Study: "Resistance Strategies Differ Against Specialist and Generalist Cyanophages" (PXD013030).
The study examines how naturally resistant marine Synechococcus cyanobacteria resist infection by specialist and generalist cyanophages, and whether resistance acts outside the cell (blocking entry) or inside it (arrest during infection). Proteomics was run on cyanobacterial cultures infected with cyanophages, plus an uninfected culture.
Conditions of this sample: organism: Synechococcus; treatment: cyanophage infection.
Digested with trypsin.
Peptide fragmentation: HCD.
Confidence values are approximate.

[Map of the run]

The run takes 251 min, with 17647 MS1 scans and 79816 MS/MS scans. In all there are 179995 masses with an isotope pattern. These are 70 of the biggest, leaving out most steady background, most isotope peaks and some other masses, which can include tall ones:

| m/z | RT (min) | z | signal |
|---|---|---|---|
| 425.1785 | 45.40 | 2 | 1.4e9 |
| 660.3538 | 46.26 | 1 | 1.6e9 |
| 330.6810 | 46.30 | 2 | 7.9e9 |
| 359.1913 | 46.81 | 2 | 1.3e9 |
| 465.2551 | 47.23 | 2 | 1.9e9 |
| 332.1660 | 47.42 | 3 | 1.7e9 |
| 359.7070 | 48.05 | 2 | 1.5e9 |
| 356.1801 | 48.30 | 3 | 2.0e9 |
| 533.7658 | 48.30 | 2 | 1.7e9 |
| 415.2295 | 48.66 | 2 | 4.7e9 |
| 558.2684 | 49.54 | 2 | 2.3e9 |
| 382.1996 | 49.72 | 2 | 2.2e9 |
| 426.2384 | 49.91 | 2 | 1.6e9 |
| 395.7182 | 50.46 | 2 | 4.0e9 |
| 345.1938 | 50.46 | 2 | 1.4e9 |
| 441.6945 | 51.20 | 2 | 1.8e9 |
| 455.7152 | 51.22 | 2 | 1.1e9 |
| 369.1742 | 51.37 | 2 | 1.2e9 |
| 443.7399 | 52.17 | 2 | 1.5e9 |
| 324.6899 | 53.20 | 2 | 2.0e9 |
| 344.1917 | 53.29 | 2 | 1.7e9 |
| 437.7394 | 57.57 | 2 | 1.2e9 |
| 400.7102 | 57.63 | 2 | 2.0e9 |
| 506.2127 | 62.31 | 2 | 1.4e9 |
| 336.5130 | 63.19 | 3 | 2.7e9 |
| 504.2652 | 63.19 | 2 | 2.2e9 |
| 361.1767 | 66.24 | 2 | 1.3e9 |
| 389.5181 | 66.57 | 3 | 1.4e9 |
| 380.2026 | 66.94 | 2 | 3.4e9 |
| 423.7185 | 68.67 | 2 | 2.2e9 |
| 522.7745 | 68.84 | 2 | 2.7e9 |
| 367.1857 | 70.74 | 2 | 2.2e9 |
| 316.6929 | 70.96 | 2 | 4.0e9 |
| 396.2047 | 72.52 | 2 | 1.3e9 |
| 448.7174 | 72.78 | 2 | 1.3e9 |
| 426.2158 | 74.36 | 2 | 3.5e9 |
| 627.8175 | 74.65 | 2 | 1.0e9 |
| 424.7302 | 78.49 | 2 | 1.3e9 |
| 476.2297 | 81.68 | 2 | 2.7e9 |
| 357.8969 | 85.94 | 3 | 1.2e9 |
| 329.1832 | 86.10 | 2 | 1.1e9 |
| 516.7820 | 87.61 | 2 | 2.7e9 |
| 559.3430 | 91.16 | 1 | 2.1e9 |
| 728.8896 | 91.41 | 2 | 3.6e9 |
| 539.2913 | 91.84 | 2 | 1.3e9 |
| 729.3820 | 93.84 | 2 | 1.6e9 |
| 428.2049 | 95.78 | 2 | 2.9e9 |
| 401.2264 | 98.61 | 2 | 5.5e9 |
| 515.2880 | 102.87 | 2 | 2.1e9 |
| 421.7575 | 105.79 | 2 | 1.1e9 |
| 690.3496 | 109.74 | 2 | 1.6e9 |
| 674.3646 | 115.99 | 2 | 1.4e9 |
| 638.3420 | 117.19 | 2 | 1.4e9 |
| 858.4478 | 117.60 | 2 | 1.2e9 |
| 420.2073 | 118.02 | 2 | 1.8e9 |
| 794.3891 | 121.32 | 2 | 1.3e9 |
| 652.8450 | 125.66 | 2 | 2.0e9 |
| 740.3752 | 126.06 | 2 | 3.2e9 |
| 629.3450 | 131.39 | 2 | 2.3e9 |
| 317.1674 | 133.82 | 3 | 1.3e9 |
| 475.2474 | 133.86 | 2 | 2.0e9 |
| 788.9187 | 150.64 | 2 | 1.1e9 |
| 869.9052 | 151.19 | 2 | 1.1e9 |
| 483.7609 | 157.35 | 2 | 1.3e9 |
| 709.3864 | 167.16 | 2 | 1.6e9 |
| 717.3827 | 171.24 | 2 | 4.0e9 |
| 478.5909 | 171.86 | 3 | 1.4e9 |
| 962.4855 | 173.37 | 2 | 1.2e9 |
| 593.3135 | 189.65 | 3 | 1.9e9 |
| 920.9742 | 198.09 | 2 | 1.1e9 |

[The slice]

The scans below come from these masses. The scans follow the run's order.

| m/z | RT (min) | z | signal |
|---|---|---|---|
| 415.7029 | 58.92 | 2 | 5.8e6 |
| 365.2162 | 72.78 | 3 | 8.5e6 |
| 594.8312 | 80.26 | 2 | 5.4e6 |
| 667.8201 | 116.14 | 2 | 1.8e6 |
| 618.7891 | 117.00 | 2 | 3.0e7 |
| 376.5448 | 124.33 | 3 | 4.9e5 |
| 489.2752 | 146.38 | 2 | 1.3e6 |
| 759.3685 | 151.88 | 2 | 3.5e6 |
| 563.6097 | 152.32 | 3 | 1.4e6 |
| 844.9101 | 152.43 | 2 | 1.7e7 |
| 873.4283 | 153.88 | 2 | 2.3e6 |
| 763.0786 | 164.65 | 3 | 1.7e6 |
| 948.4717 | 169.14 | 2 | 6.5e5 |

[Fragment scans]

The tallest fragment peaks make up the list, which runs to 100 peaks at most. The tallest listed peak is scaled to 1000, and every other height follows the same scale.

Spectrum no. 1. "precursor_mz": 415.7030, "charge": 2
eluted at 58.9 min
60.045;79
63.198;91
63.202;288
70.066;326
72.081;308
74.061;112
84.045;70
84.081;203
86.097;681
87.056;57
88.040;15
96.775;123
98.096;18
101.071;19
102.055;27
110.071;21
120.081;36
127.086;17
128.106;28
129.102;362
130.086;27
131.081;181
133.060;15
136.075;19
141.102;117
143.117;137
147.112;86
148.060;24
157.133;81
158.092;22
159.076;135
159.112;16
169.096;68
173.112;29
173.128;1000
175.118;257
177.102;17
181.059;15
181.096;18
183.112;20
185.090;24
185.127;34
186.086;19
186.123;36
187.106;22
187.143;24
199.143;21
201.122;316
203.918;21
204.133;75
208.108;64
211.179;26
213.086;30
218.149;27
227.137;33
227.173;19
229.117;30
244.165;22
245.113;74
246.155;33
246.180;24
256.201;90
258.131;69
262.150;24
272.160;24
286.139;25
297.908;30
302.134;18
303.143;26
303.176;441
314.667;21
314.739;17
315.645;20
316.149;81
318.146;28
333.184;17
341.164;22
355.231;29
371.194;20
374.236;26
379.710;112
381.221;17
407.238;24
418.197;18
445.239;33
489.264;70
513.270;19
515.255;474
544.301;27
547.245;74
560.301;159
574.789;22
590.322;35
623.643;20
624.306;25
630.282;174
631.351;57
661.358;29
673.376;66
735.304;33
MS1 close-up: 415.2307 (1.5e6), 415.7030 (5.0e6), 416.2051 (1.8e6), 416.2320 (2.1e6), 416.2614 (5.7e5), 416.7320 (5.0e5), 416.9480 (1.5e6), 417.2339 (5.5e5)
Putative peptide: SLDPDQR
Match confidence: 98%
Peaks accounted for: 175.12 (y1), 303.18 (y2), 515.26 (y4), 258.13 (y4++), 630.28 (y5), 315.65 (y5++), 201.12 (b2), 316.15 (b3), 158.09 (y1-NH3), 183.11 (b2-H2O), 60.05 (a1), 173.13 (a2), 185.09 (internal DP-CO), 213.09 (internal DP), 229.12 (internal LD), 70.07 (immonium P), 84.05 (immonium Q-NH3), 86.10 (immonium L/I), 88.04 (immonium D), 101.07 (immonium Q)

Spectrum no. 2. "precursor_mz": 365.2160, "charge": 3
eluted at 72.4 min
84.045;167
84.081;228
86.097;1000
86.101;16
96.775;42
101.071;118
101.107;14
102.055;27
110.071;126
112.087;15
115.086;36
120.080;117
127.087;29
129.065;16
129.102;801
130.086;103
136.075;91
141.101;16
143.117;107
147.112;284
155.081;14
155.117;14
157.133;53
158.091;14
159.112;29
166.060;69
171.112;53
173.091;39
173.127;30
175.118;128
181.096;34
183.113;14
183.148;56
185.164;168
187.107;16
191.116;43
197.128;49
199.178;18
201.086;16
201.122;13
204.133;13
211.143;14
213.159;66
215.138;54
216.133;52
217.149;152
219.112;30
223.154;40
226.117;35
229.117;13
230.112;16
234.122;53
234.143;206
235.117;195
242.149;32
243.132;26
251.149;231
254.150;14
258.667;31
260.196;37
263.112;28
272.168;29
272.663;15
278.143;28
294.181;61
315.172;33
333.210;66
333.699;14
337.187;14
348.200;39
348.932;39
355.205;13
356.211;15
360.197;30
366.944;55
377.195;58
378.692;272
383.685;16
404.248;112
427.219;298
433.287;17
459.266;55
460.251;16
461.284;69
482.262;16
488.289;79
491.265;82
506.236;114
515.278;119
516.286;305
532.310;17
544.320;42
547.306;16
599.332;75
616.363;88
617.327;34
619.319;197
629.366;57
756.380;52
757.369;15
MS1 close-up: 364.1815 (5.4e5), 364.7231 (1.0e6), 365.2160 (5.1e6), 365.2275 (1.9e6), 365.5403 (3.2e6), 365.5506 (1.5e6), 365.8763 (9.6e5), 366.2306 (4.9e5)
Putative peptide: LHPITQAVSK
Match confidence: 99%
Peaks accounted for: 147.11 (y1), 234.14 (y2), 333.21 (y3), 404.25 (y4), 532.31 (y5), 251.15 (b2), 348.20 (b3), 461.28 (b4), 129.10 (y1-H2O), 130.09 (y1-NH3), 216.13 (y2-H2O), 515.28 (y5-NH3), 482.26 (y9-NH3++), 544.32 (b5-H2O), 272.66 (b5-H2O++), 337.19 (b6-NH3++), 223.15 (a2), 433.29 (a4), 84.05 (immonium Q-NH3), 84.08 (immonium K-NH3), 86.10 (immonium L/I), 101.07 (immonium Q), 101.11 (immonium K), 110.07 (immonium H)

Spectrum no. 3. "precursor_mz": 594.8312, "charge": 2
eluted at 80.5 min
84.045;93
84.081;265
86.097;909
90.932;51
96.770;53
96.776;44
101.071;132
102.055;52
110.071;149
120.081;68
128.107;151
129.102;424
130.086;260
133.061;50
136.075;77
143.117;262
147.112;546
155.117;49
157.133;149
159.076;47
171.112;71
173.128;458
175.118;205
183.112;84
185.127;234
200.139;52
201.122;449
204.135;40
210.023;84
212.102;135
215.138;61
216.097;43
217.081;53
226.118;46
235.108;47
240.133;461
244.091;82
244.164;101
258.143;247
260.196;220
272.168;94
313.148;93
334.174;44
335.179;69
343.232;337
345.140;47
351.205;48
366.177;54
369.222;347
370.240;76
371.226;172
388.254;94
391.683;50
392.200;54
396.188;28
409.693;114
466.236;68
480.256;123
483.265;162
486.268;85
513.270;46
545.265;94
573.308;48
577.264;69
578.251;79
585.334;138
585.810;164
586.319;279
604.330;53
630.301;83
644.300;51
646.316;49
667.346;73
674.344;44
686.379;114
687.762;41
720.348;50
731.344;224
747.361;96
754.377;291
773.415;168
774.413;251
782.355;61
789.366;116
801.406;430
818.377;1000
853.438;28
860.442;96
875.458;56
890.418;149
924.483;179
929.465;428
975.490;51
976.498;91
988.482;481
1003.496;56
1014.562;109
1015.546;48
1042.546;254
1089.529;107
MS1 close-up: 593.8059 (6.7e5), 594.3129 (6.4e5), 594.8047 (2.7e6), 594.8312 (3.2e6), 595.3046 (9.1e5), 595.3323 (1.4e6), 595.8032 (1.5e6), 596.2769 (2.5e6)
Putative peptide: RVTEVTDQLK
Match confidence: 99%
Peaks accounted for: 147.11 (y1), 260.20 (y2), 388.25 (y3), 604.33 (y5), 486.27 (b4), 585.33 (b5), 686.38 (b6), 801.41 (b7), 929.47 (b8), 1042.55 (b9), 129.10 (y1-H2O), 130.09 (y1-NH3), 371.23 (y3-NH3), 335.18 (b6-NH3++), 392.20 (b7-H2O++), 513.27 (b9-NH3++), 773.42 (a7), 586.32 (precursor-NH3++), 345.14 (internal TDQ), 84.05 (immonium E-H2O), 84.08 (immonium K-NH3), 86.10 (immonium L/I), 101.07 (immonium Q), 102.06 (immonium E)

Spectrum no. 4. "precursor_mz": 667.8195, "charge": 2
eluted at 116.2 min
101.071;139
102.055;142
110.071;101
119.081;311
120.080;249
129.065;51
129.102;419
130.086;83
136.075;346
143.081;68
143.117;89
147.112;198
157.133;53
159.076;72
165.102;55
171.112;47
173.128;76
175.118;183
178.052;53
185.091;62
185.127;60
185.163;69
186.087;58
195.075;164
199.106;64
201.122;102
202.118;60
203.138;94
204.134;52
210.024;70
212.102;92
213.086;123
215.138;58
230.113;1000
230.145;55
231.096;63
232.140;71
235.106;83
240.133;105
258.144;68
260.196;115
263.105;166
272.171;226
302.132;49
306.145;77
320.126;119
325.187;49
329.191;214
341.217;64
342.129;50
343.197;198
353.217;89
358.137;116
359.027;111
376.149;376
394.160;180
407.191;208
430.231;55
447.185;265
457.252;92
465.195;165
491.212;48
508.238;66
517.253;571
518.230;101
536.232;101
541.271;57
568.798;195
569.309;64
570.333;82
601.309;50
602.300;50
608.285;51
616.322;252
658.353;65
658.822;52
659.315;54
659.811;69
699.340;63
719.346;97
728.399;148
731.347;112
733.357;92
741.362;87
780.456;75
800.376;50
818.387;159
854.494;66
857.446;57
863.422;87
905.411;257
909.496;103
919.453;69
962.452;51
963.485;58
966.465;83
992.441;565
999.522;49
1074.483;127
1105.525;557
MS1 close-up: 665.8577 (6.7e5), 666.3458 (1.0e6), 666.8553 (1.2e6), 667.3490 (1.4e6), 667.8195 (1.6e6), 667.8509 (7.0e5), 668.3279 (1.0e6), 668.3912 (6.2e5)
Putative peptide: TQLSSSDVPGMGR
Match confidence: 99%
Peaks accounted for: 175.12 (y1), 232.14 (y2), 616.32 (y6), 731.35 (y7), 905.41 (y9), 992.44 (y10), 1105.53 (y11), 230.11 (b2), 343.20 (b3), 430.23 (b4), 818.39 (b8), 608.29 (y12-H2O++), 212.10 (b2-H2O), 213.09 (b2-NH3), 325.19 (b3-H2O), 800.38 (b8-H2O), 202.12 (a2), 302.13 (internal SDV), 101.07 (immonium Q)

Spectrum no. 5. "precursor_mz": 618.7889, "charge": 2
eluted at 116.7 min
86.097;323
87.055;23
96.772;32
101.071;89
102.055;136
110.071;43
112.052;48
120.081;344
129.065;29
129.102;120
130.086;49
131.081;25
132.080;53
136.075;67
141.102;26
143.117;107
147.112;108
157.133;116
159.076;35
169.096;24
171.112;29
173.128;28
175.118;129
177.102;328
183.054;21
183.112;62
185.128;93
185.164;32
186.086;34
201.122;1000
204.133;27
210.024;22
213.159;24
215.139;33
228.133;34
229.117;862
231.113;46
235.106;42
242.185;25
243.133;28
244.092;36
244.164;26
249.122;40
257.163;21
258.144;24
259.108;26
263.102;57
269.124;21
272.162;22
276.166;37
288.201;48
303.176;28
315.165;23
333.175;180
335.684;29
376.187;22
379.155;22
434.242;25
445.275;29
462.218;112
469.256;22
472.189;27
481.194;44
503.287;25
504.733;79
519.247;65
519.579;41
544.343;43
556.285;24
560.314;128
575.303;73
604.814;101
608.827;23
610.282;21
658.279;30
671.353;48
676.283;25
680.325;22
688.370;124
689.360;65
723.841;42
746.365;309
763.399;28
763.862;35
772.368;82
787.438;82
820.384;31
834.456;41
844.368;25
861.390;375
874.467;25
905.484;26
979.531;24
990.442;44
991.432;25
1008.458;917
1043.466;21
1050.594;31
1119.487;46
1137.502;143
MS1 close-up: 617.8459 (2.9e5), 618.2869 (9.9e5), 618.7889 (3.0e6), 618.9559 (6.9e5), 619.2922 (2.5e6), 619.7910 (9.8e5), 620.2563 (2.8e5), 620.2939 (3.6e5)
Putative peptide: VEFDGNLEGEK
Match confidence: 99%
Peaks accounted for: 147.11 (y1), 333.18 (y3), 462.22 (y4), 575.30 (y5), 746.37 (y7), 861.39 (y8), 1008.46 (y9), 504.73 (y9++), 1137.50 (y10), 229.12 (b2), 376.19 (b3), 129.10 (y1-H2O), 130.09 (y1-NH3), 258.14 (y2-H2O), 315.17 (y3-H2O), 844.37 (y8-NH3), 990.44 (y9-H2O), 991.43 (y9-NH3), 1119.49 (y10-H2O), 201.12 (a2), 215.14 (internal LE-CO), 228.13 (internal NL), 235.11 (internal FD-CO), 243.13 (internal LE), 263.10 (internal FD), 86.10 (immonium L/I), 87.06 (immonium N), 102.06 (immonium E), 120.08 (immonium F)

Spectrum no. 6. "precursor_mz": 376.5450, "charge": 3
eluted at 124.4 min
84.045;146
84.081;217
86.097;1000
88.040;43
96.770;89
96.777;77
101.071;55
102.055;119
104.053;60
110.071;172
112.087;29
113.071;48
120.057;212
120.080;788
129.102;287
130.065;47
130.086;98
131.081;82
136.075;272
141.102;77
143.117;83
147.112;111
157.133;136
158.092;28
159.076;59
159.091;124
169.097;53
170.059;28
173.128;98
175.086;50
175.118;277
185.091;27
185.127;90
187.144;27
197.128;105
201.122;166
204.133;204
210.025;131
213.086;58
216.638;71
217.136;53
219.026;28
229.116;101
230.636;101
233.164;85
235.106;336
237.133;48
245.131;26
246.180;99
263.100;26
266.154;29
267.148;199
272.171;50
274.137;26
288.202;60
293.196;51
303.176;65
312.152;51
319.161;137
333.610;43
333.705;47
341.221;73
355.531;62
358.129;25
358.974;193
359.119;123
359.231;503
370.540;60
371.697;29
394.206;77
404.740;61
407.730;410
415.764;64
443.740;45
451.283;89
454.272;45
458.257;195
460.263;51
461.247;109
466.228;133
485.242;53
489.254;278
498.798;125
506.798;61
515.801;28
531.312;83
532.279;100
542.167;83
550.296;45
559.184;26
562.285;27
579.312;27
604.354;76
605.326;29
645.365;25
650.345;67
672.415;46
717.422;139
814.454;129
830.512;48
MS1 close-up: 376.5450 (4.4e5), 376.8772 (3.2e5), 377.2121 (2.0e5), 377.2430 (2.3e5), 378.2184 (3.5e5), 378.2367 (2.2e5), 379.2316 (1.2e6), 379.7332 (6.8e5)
Putative peptide: QLVHALFD[+57.0215]K
Match confidence: 70%
Runners-up: another sequence or form, 30%
Peaks accounted for: 147.11 (y1), 319.16 (y2), 466.23 (y3), 579.31 (y4), 650.35 (y5), 394.21 (y6++), 443.74 (y7++), 341.22 (b3), 129.10 (y1-H2O), 130.09 (y1-NH3), 562.29 (y4-NH3), 460.26 (b4-H2O), 461.25 (b4-NH3), 230.64 (b4-H2O++), 266.15 (b5-H2O++), 645.37 (b6-NH3), 101.07 (a1), 370.54 (precursor-H2O+++), 84.05 (immonium Q-NH3), 84.08 (immonium K-NH3), 86.10 (immonium L/I), 110.07 (immonium H), 120.08 (immonium F)

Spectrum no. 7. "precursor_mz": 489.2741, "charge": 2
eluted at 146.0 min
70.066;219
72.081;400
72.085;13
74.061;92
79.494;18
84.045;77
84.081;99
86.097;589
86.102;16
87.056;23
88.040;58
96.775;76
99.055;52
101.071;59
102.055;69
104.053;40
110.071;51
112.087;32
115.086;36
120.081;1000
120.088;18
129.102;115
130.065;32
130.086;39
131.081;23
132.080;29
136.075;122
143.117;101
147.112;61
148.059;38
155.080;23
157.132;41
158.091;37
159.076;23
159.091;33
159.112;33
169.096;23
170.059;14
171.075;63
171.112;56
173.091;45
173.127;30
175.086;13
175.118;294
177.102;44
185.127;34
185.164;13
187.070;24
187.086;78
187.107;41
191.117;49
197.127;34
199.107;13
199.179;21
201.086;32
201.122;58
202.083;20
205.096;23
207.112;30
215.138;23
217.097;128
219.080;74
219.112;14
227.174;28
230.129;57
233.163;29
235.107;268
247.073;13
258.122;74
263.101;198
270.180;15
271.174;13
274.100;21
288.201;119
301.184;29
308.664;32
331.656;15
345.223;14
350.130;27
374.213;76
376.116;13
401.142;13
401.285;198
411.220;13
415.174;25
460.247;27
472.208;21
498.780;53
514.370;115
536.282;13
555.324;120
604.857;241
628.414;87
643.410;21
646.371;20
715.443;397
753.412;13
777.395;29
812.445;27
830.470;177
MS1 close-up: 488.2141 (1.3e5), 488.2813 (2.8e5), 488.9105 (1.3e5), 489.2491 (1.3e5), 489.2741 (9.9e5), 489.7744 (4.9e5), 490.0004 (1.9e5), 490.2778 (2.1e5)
Putative peptide: FDSNILIR
Match confidence: 99%
Peaks accounted for: 175.12 (y1), 288.20 (y2), 401.29 (y3), 514.37 (y4), 628.41 (y5), 715.44 (y6), 830.47 (y7), 263.10 (b2), 350.13 (b3), 158.09 (y1-NH3), 271.17 (y2-NH3), 235.11 (a2), 199.18 (internal IL-CO), 202.08 (internal SN), 227.17 (internal IL), 86.10 (immonium L/I), 87.06 (immonium N), 88.04 (immonium D), 112.09 (immonium R-NH3), 120.08 (immonium F)

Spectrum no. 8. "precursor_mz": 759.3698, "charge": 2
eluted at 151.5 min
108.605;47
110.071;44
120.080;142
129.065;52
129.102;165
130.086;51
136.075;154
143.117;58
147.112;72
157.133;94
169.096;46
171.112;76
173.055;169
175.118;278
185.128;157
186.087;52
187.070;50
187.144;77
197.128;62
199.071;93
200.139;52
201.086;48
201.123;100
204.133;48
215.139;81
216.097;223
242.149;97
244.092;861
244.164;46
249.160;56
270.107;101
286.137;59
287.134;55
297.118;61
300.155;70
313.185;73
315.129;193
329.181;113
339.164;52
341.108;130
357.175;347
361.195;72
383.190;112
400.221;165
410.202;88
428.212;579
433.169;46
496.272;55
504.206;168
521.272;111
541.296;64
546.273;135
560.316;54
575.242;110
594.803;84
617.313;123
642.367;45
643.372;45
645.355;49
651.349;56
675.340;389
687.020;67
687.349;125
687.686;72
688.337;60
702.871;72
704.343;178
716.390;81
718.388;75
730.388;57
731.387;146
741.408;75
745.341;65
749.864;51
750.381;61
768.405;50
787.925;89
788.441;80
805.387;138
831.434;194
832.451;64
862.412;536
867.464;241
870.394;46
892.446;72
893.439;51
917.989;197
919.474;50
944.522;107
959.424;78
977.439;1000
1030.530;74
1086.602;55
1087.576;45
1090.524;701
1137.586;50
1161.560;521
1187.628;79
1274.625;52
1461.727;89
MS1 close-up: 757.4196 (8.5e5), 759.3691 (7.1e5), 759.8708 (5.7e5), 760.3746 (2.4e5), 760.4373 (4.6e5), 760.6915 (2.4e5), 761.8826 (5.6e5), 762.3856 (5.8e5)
Putative peptide: DGALAIDGTSAGQWR
Match confidence: 99%
Peaks accounted for: 175.12 (y1), 361.20 (y2), 546.27 (y4), 617.31 (y5), 704.34 (y6), 805.39 (y7), 862.41 (y8), 977.44 (y9), 1090.52 (y10), 1161.56 (y11), 173.06 (b2), 244.09 (b3), 357.18 (b4), 428.21 (b5), 541.30 (b6), 959.42 (y9-H2O), 339.16 (b4-H2O), 410.20 (b5-H2O), 216.10 (a3), 329.18 (a4), 129.07 (internal GA), 157.13 (internal AL-CO), 185.13 (internal AL), 186.09 (internal GQ), 242.15 (internal GAL), 286.14 (internal IDG), 300.16 (internal AID), 313.19 (internal GALA)

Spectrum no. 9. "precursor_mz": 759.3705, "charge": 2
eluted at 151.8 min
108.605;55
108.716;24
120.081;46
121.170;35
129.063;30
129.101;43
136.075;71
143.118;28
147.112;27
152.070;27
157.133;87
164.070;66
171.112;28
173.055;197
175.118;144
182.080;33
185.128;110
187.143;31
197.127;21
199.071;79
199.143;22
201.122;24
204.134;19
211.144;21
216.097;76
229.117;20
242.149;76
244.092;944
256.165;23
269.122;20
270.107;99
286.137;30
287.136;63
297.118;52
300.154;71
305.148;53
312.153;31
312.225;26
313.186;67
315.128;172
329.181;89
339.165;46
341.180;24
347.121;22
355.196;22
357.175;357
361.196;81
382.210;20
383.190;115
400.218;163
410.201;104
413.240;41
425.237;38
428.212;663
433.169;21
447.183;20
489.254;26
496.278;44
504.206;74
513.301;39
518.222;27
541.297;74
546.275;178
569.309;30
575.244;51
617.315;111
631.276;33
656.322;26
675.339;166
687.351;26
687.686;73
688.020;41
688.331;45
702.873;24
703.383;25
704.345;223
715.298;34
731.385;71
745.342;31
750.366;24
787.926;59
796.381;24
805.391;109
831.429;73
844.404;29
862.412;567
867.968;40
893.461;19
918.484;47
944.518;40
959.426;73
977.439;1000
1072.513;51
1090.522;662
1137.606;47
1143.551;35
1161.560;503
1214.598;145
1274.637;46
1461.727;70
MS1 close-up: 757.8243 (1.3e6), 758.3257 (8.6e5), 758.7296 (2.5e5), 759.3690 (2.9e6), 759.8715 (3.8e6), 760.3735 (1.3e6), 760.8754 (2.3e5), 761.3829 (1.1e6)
Same precursor as scan 8 and at about the same time. The peaks in common include scan 8's y4, y5, y6, y7, y8, y9, y10 and y11.
Putative peptide: DGALAIDGTSAGQWR
Match confidence: 99%
Peaks accounted for: 175.12 (y1), 361.20 (y2), 489.25 (y3), 546.28 (y4), 617.32 (y5), 704.35 (y6), 805.39 (y7), 862.41 (y8), 977.44 (y9), 1090.52 (y10), 1161.56 (y11), 1274.64 (y12), 173.06 (b2), 244.09 (b3), 357.18 (b4), 428.21 (b5), 541.30 (b6), 656.32 (b7), 844.40 (y8-H2O), 959.43 (y9-H2O), 1072.51 (y10-H2O), 1143.55 (y11-H2O), 339.17 (b4-H2O), 410.20 (b5-H2O), 796.38 (b9-H2O), 216.10 (a3), 329.18 (a4), 400.22 (a5), 513.30 (a6), 750.37 (precursor-H2O++), 157.13 (internal AL-CO), 185.13 (internal AL), 201.12 (internal ID-CO), 229.12 (internal ID), 242.15 (internal GAL), 256.17 (internal ALA), 286.14 (internal IDG), 300.15 (internal AID), 313.19 (internal GALA), 413.24 (internal LAID)

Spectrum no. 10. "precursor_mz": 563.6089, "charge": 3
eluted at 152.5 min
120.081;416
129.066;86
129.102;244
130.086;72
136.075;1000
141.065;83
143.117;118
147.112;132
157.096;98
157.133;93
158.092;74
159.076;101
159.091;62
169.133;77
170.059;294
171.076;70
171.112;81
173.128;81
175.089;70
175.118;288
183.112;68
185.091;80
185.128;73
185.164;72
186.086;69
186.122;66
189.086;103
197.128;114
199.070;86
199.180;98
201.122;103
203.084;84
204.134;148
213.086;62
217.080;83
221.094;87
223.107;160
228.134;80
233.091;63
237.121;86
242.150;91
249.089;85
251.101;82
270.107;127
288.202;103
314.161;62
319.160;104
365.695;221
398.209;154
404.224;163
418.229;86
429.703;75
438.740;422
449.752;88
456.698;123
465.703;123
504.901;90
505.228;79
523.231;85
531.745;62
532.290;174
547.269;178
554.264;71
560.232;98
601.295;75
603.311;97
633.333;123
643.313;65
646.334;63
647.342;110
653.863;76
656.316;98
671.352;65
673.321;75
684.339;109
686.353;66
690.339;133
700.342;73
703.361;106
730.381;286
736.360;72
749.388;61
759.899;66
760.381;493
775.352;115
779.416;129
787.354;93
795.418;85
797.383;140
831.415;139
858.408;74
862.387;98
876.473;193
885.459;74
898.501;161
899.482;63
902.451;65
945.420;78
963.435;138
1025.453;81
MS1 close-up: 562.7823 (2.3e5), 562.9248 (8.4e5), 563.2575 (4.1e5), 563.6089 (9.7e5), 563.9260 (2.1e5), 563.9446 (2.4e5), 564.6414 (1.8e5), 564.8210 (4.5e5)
Putative peptide: MAIDEINAAGGVEVDGK
Match confidence: 99%
Peaks accounted for: 147.11 (y1), 204.13 (y2), 319.16 (y3), 418.23 (y4), 547.27 (y5), 646.33 (y6), 703.36 (y7), 760.38 (y8), 831.42 (y9), 902.45 (y10), 203.08 (b2), 560.23 (b5), 673.32 (b6), 787.35 (b7), 858.41 (b8), 129.10 (y1-H2O), 130.09 (y1-NH3), 186.12 (y2-H2O), 1025.45 (b11-H2O), 175.09 (a2)

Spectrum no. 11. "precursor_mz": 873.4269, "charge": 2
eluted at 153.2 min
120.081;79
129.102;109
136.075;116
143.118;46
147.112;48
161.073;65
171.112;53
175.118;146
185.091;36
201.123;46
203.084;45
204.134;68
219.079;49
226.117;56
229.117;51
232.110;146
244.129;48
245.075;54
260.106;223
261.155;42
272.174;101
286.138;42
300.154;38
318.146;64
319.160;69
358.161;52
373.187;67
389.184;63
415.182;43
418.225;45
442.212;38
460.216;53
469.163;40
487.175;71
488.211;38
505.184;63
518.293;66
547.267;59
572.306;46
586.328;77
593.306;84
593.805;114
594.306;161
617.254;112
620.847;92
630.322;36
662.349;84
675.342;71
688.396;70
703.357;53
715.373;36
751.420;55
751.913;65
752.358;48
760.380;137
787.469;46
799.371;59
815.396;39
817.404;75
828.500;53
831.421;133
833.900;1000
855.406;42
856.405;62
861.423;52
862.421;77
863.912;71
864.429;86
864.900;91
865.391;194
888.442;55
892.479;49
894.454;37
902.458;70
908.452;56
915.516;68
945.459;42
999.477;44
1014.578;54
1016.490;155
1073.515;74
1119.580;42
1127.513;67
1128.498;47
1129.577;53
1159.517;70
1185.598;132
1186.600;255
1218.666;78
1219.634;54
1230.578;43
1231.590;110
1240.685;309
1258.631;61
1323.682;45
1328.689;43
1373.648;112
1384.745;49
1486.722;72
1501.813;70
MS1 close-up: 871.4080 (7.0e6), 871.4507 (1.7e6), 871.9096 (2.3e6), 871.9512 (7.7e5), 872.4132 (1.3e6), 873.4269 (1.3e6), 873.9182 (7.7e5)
Putative peptide: [+57.0215]-MAIDEINAAGGVEVDGK
Match confidence: 35%
Runners-up: another sequence or form, 65%
Peaks accounted for: 147.11 (y1), 204.13 (y2), 319.16 (y3), 418.23 (y4), 547.27 (y5), 703.36 (y7), 760.38 (y8), 831.42 (y9), 902.46 (y10), 1016.49 (y11), 1129.58 (y12), 1258.63 (y13), 1373.65 (y14), 1486.72 (y15), 260.11 (b2), 373.19 (b3), 488.21 (b4), 617.25 (b5), 129.10 (y1-H2O), 999.48 (y11-NH3), 161.07 (a1), 232.11 (a2), 460.22 (a4), 864.43 (precursor-H2O++), 864.90 (precursor-NH3++), 286.14 (internal GVE), 300.15 (internal AID), 358.16 (internal IDE)

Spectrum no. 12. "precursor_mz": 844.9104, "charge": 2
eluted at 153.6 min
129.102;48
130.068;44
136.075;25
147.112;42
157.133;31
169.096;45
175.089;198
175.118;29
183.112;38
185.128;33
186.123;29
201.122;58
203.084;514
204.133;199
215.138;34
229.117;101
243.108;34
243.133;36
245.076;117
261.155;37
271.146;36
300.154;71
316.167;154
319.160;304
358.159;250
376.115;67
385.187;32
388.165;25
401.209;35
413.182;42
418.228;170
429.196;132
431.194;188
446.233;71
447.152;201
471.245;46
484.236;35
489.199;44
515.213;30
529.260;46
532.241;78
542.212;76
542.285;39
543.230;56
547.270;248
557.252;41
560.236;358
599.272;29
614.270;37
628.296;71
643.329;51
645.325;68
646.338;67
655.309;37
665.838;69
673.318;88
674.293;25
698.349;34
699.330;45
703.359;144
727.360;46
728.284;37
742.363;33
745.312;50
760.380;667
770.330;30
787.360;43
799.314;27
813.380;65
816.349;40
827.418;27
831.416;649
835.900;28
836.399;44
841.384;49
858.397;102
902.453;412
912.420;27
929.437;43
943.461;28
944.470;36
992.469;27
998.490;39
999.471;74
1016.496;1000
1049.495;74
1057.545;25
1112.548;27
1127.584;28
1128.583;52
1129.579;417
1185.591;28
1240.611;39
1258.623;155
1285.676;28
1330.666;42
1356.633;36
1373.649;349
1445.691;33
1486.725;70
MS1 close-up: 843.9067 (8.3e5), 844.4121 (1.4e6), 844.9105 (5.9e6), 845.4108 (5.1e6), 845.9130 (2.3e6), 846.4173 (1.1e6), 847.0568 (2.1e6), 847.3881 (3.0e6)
Same neutral mass as scan 10, at another charge. The peaks in common include scan 10's y3, y4, y5, y6, y7, y8, y9 and y10.
Putative peptide: MAIDEINAAGGVEVDGK
Match confidence: 99%
Peaks accounted for: 147.11 (y1), 204.13 (y2), 319.16 (y3), 418.23 (y4), 547.27 (y5), 646.34 (y6), 703.36 (y7), 760.38 (y8), 831.42 (y9), 902.45 (y10), 1016.50 (y11), 1129.58 (y12), 1258.62 (y13), 1373.65 (y14), 1486.73 (y15), 203.08 (b2), 316.17 (b3), 431.19 (b4), 560.24 (b5), 673.32 (b6), 787.36 (b7), 858.40 (b8), 929.44 (b9), 129.10 (y1-H2O), 186.12 (y2-H2O), 529.26 (y5-H2O), 742.36 (y8-H2O), 998.49 (y11-H2O), 999.47 (y11-NH3), 1112.55 (y12-NH3), 1240.61 (y13-H2O), 1356.63 (y14-NH3), 413.18 (b4-H2O), 655.31 (b6-H2O), 770.33 (b7-NH3), 175.09 (a2), 532.24 (a5), 645.33 (a6), 835.90 (precursor-H2O++), 836.40 (precursor-NH3++), 157.13 (internal AI-CO), 185.13 (internal AI), 201.12 (internal ID-CO), 215.14 (internal EI-CO), 229.12 (internal ID), 243.13 (internal EI), 245.08 (internal DE), 300.15 (internal AID), 358.16 (internal IDE), 429.20 (internal AIDE), 471.25 (internal IDEI)

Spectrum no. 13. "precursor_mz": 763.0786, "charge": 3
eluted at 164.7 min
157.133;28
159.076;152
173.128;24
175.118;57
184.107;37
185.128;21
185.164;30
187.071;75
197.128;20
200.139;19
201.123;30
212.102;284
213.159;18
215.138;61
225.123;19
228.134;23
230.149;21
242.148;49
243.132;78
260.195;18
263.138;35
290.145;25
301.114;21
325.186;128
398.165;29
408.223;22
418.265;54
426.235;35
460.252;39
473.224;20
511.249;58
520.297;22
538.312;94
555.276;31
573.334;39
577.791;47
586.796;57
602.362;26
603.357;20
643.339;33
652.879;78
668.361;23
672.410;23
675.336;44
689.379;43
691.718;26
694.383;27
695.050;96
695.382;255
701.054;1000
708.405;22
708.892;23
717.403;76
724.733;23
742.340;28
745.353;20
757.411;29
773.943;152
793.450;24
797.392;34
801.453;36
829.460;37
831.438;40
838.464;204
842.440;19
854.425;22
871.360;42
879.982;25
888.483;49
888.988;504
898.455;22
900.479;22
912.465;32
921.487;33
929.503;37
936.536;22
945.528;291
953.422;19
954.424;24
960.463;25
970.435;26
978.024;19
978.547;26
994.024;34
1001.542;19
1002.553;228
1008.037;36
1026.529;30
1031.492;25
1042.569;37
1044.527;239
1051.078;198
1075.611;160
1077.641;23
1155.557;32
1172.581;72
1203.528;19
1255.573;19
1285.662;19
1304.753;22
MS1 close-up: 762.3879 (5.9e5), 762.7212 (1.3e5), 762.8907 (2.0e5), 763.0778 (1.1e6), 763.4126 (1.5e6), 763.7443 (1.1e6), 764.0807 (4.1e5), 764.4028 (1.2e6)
Putative peptide: DAPNLTELETKPK[+57.0215]VFETGIK
Match confidence: 75%
Runners-up: another sequence or form, 25%
Peaks accounted for: 260.20 (y2), 418.27 (y4), 793.45 (y7), 1075.61 (y9), 538.31 (y9++), 602.36 (y10++), 1304.75 (y11), 652.88 (y11++), 717.40 (y12++), 773.94 (y13++), 838.46 (y14++), 888.99 (y15++), 945.53 (y16++), 1002.55 (y17++), 1051.08 (y18++), 701.05 (y18+++), 724.73 (y19+++), 187.07 (b2), 398.17 (b4), 511.25 (b5), 854.43 (b8), 201.12 (y4-NH3++), 708.89 (y12-NH3++), 829.46 (y14-H2O++), 879.98 (y15-H2O++), 1042.57 (y18-NH3++), 159.08 (a2), 184.11 (internal PN-CO), 197.13 (internal LT-H2O), 200.14 (internal NL-CO), 212.10 (internal PN), 215.14 (internal LT), 225.12 (internal EL-H2O), 228.13 (internal NL), 230.15 (internal TK), 243.13 (internal EL), 325.19 (internal PNL), 426.24 (internal PNLT), 473.22 (internal TELE), 555.28 (internal PNLTE), 668.36 (internal PNLTEL)

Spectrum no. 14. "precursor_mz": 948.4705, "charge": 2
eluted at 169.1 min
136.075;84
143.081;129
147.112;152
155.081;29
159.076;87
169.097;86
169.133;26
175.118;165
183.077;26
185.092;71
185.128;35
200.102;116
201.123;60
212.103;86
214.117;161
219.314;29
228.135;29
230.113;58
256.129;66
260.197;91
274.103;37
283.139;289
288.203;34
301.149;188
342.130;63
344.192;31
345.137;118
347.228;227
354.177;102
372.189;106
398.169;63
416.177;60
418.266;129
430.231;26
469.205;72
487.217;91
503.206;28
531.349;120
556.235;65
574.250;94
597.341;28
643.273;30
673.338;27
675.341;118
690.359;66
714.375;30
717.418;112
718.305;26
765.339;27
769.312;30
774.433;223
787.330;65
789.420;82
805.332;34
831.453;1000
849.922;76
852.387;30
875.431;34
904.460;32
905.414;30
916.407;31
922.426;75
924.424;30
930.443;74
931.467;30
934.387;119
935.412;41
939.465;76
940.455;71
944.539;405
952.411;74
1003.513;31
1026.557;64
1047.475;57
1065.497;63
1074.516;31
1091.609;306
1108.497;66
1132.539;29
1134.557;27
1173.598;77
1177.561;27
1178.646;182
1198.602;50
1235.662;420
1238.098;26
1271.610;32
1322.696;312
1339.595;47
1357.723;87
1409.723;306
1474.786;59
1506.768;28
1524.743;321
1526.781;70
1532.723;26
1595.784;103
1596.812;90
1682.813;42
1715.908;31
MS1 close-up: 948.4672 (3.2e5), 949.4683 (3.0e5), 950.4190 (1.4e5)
Putative peptide: AAASADSSGSFIGGGELASLK
Match confidence: 75%
Runners-up: another sequence or form, 25%
Peaks accounted for: 147.11 (y1), 260.20 (y2), 347.23 (y3), 418.27 (y4), 531.35 (y5), 717.42 (y7), 774.43 (y8), 831.45 (y9), 944.54 (y10), 1091.61 (y11), 1178.65 (y12), 1235.66 (y13), 1322.70 (y14), 1409.72 (y15), 1524.74 (y16), 1595.78 (y17), 1682.81 (y18), 143.08 (b2), 214.12 (b3), 301.15 (b4), 372.19 (b5), 487.22 (b6), 574.25 (b7), 718.31 (b9), 805.33 (b10), 952.41 (b11), 1065.50 (b12), 1506.77 (y16-H2O), 283.14 (b4-H2O), 354.18 (b5-H2O), 469.21 (b6-H2O), 556.24 (b7-H2O), 643.27 (b8-H2O), 787.33 (b10-H2O), 934.39 (b11-H2O), 1047.48 (b12-H2O), 344.19 (a5), 939.47 (precursor-H2O++), 159.08 (internal AS), 185.13 (internal LA), 201.12 (internal SL), 212.10 (internal AAS-H2O), 228.14 (internal IGG), 230.11 (internal AAS), 274.10 (internal SAD)

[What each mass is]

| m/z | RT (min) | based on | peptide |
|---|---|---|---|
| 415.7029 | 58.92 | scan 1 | SLDPDQR |
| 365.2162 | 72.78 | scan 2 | LHPITQAVSK |
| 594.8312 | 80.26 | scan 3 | RVTEVTDQLK |
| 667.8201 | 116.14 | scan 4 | TQLSSSDVPGMGR |
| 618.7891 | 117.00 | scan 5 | VEFDGNLEGEK |
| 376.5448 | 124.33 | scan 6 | QLVHALFD[+57.0215]K (uncertain) |
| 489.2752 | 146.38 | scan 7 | FDSNILIR |
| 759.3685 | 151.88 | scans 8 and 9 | DGALAIDGTSAGQWR |
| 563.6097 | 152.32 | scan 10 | MAIDEINAAGGVEVDGK |
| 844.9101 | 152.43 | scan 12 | MAIDEINAAGGVEVDGK |
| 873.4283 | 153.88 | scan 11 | [+57.0215]-MAIDEINAAGGVEVDGK (only a guess) |
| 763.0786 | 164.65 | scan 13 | DAPNLTELETKPK[+57.0215]VFETGIK (uncertain) |
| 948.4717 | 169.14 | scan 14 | AAASADSSGSFIGGGELASLK (uncertain) |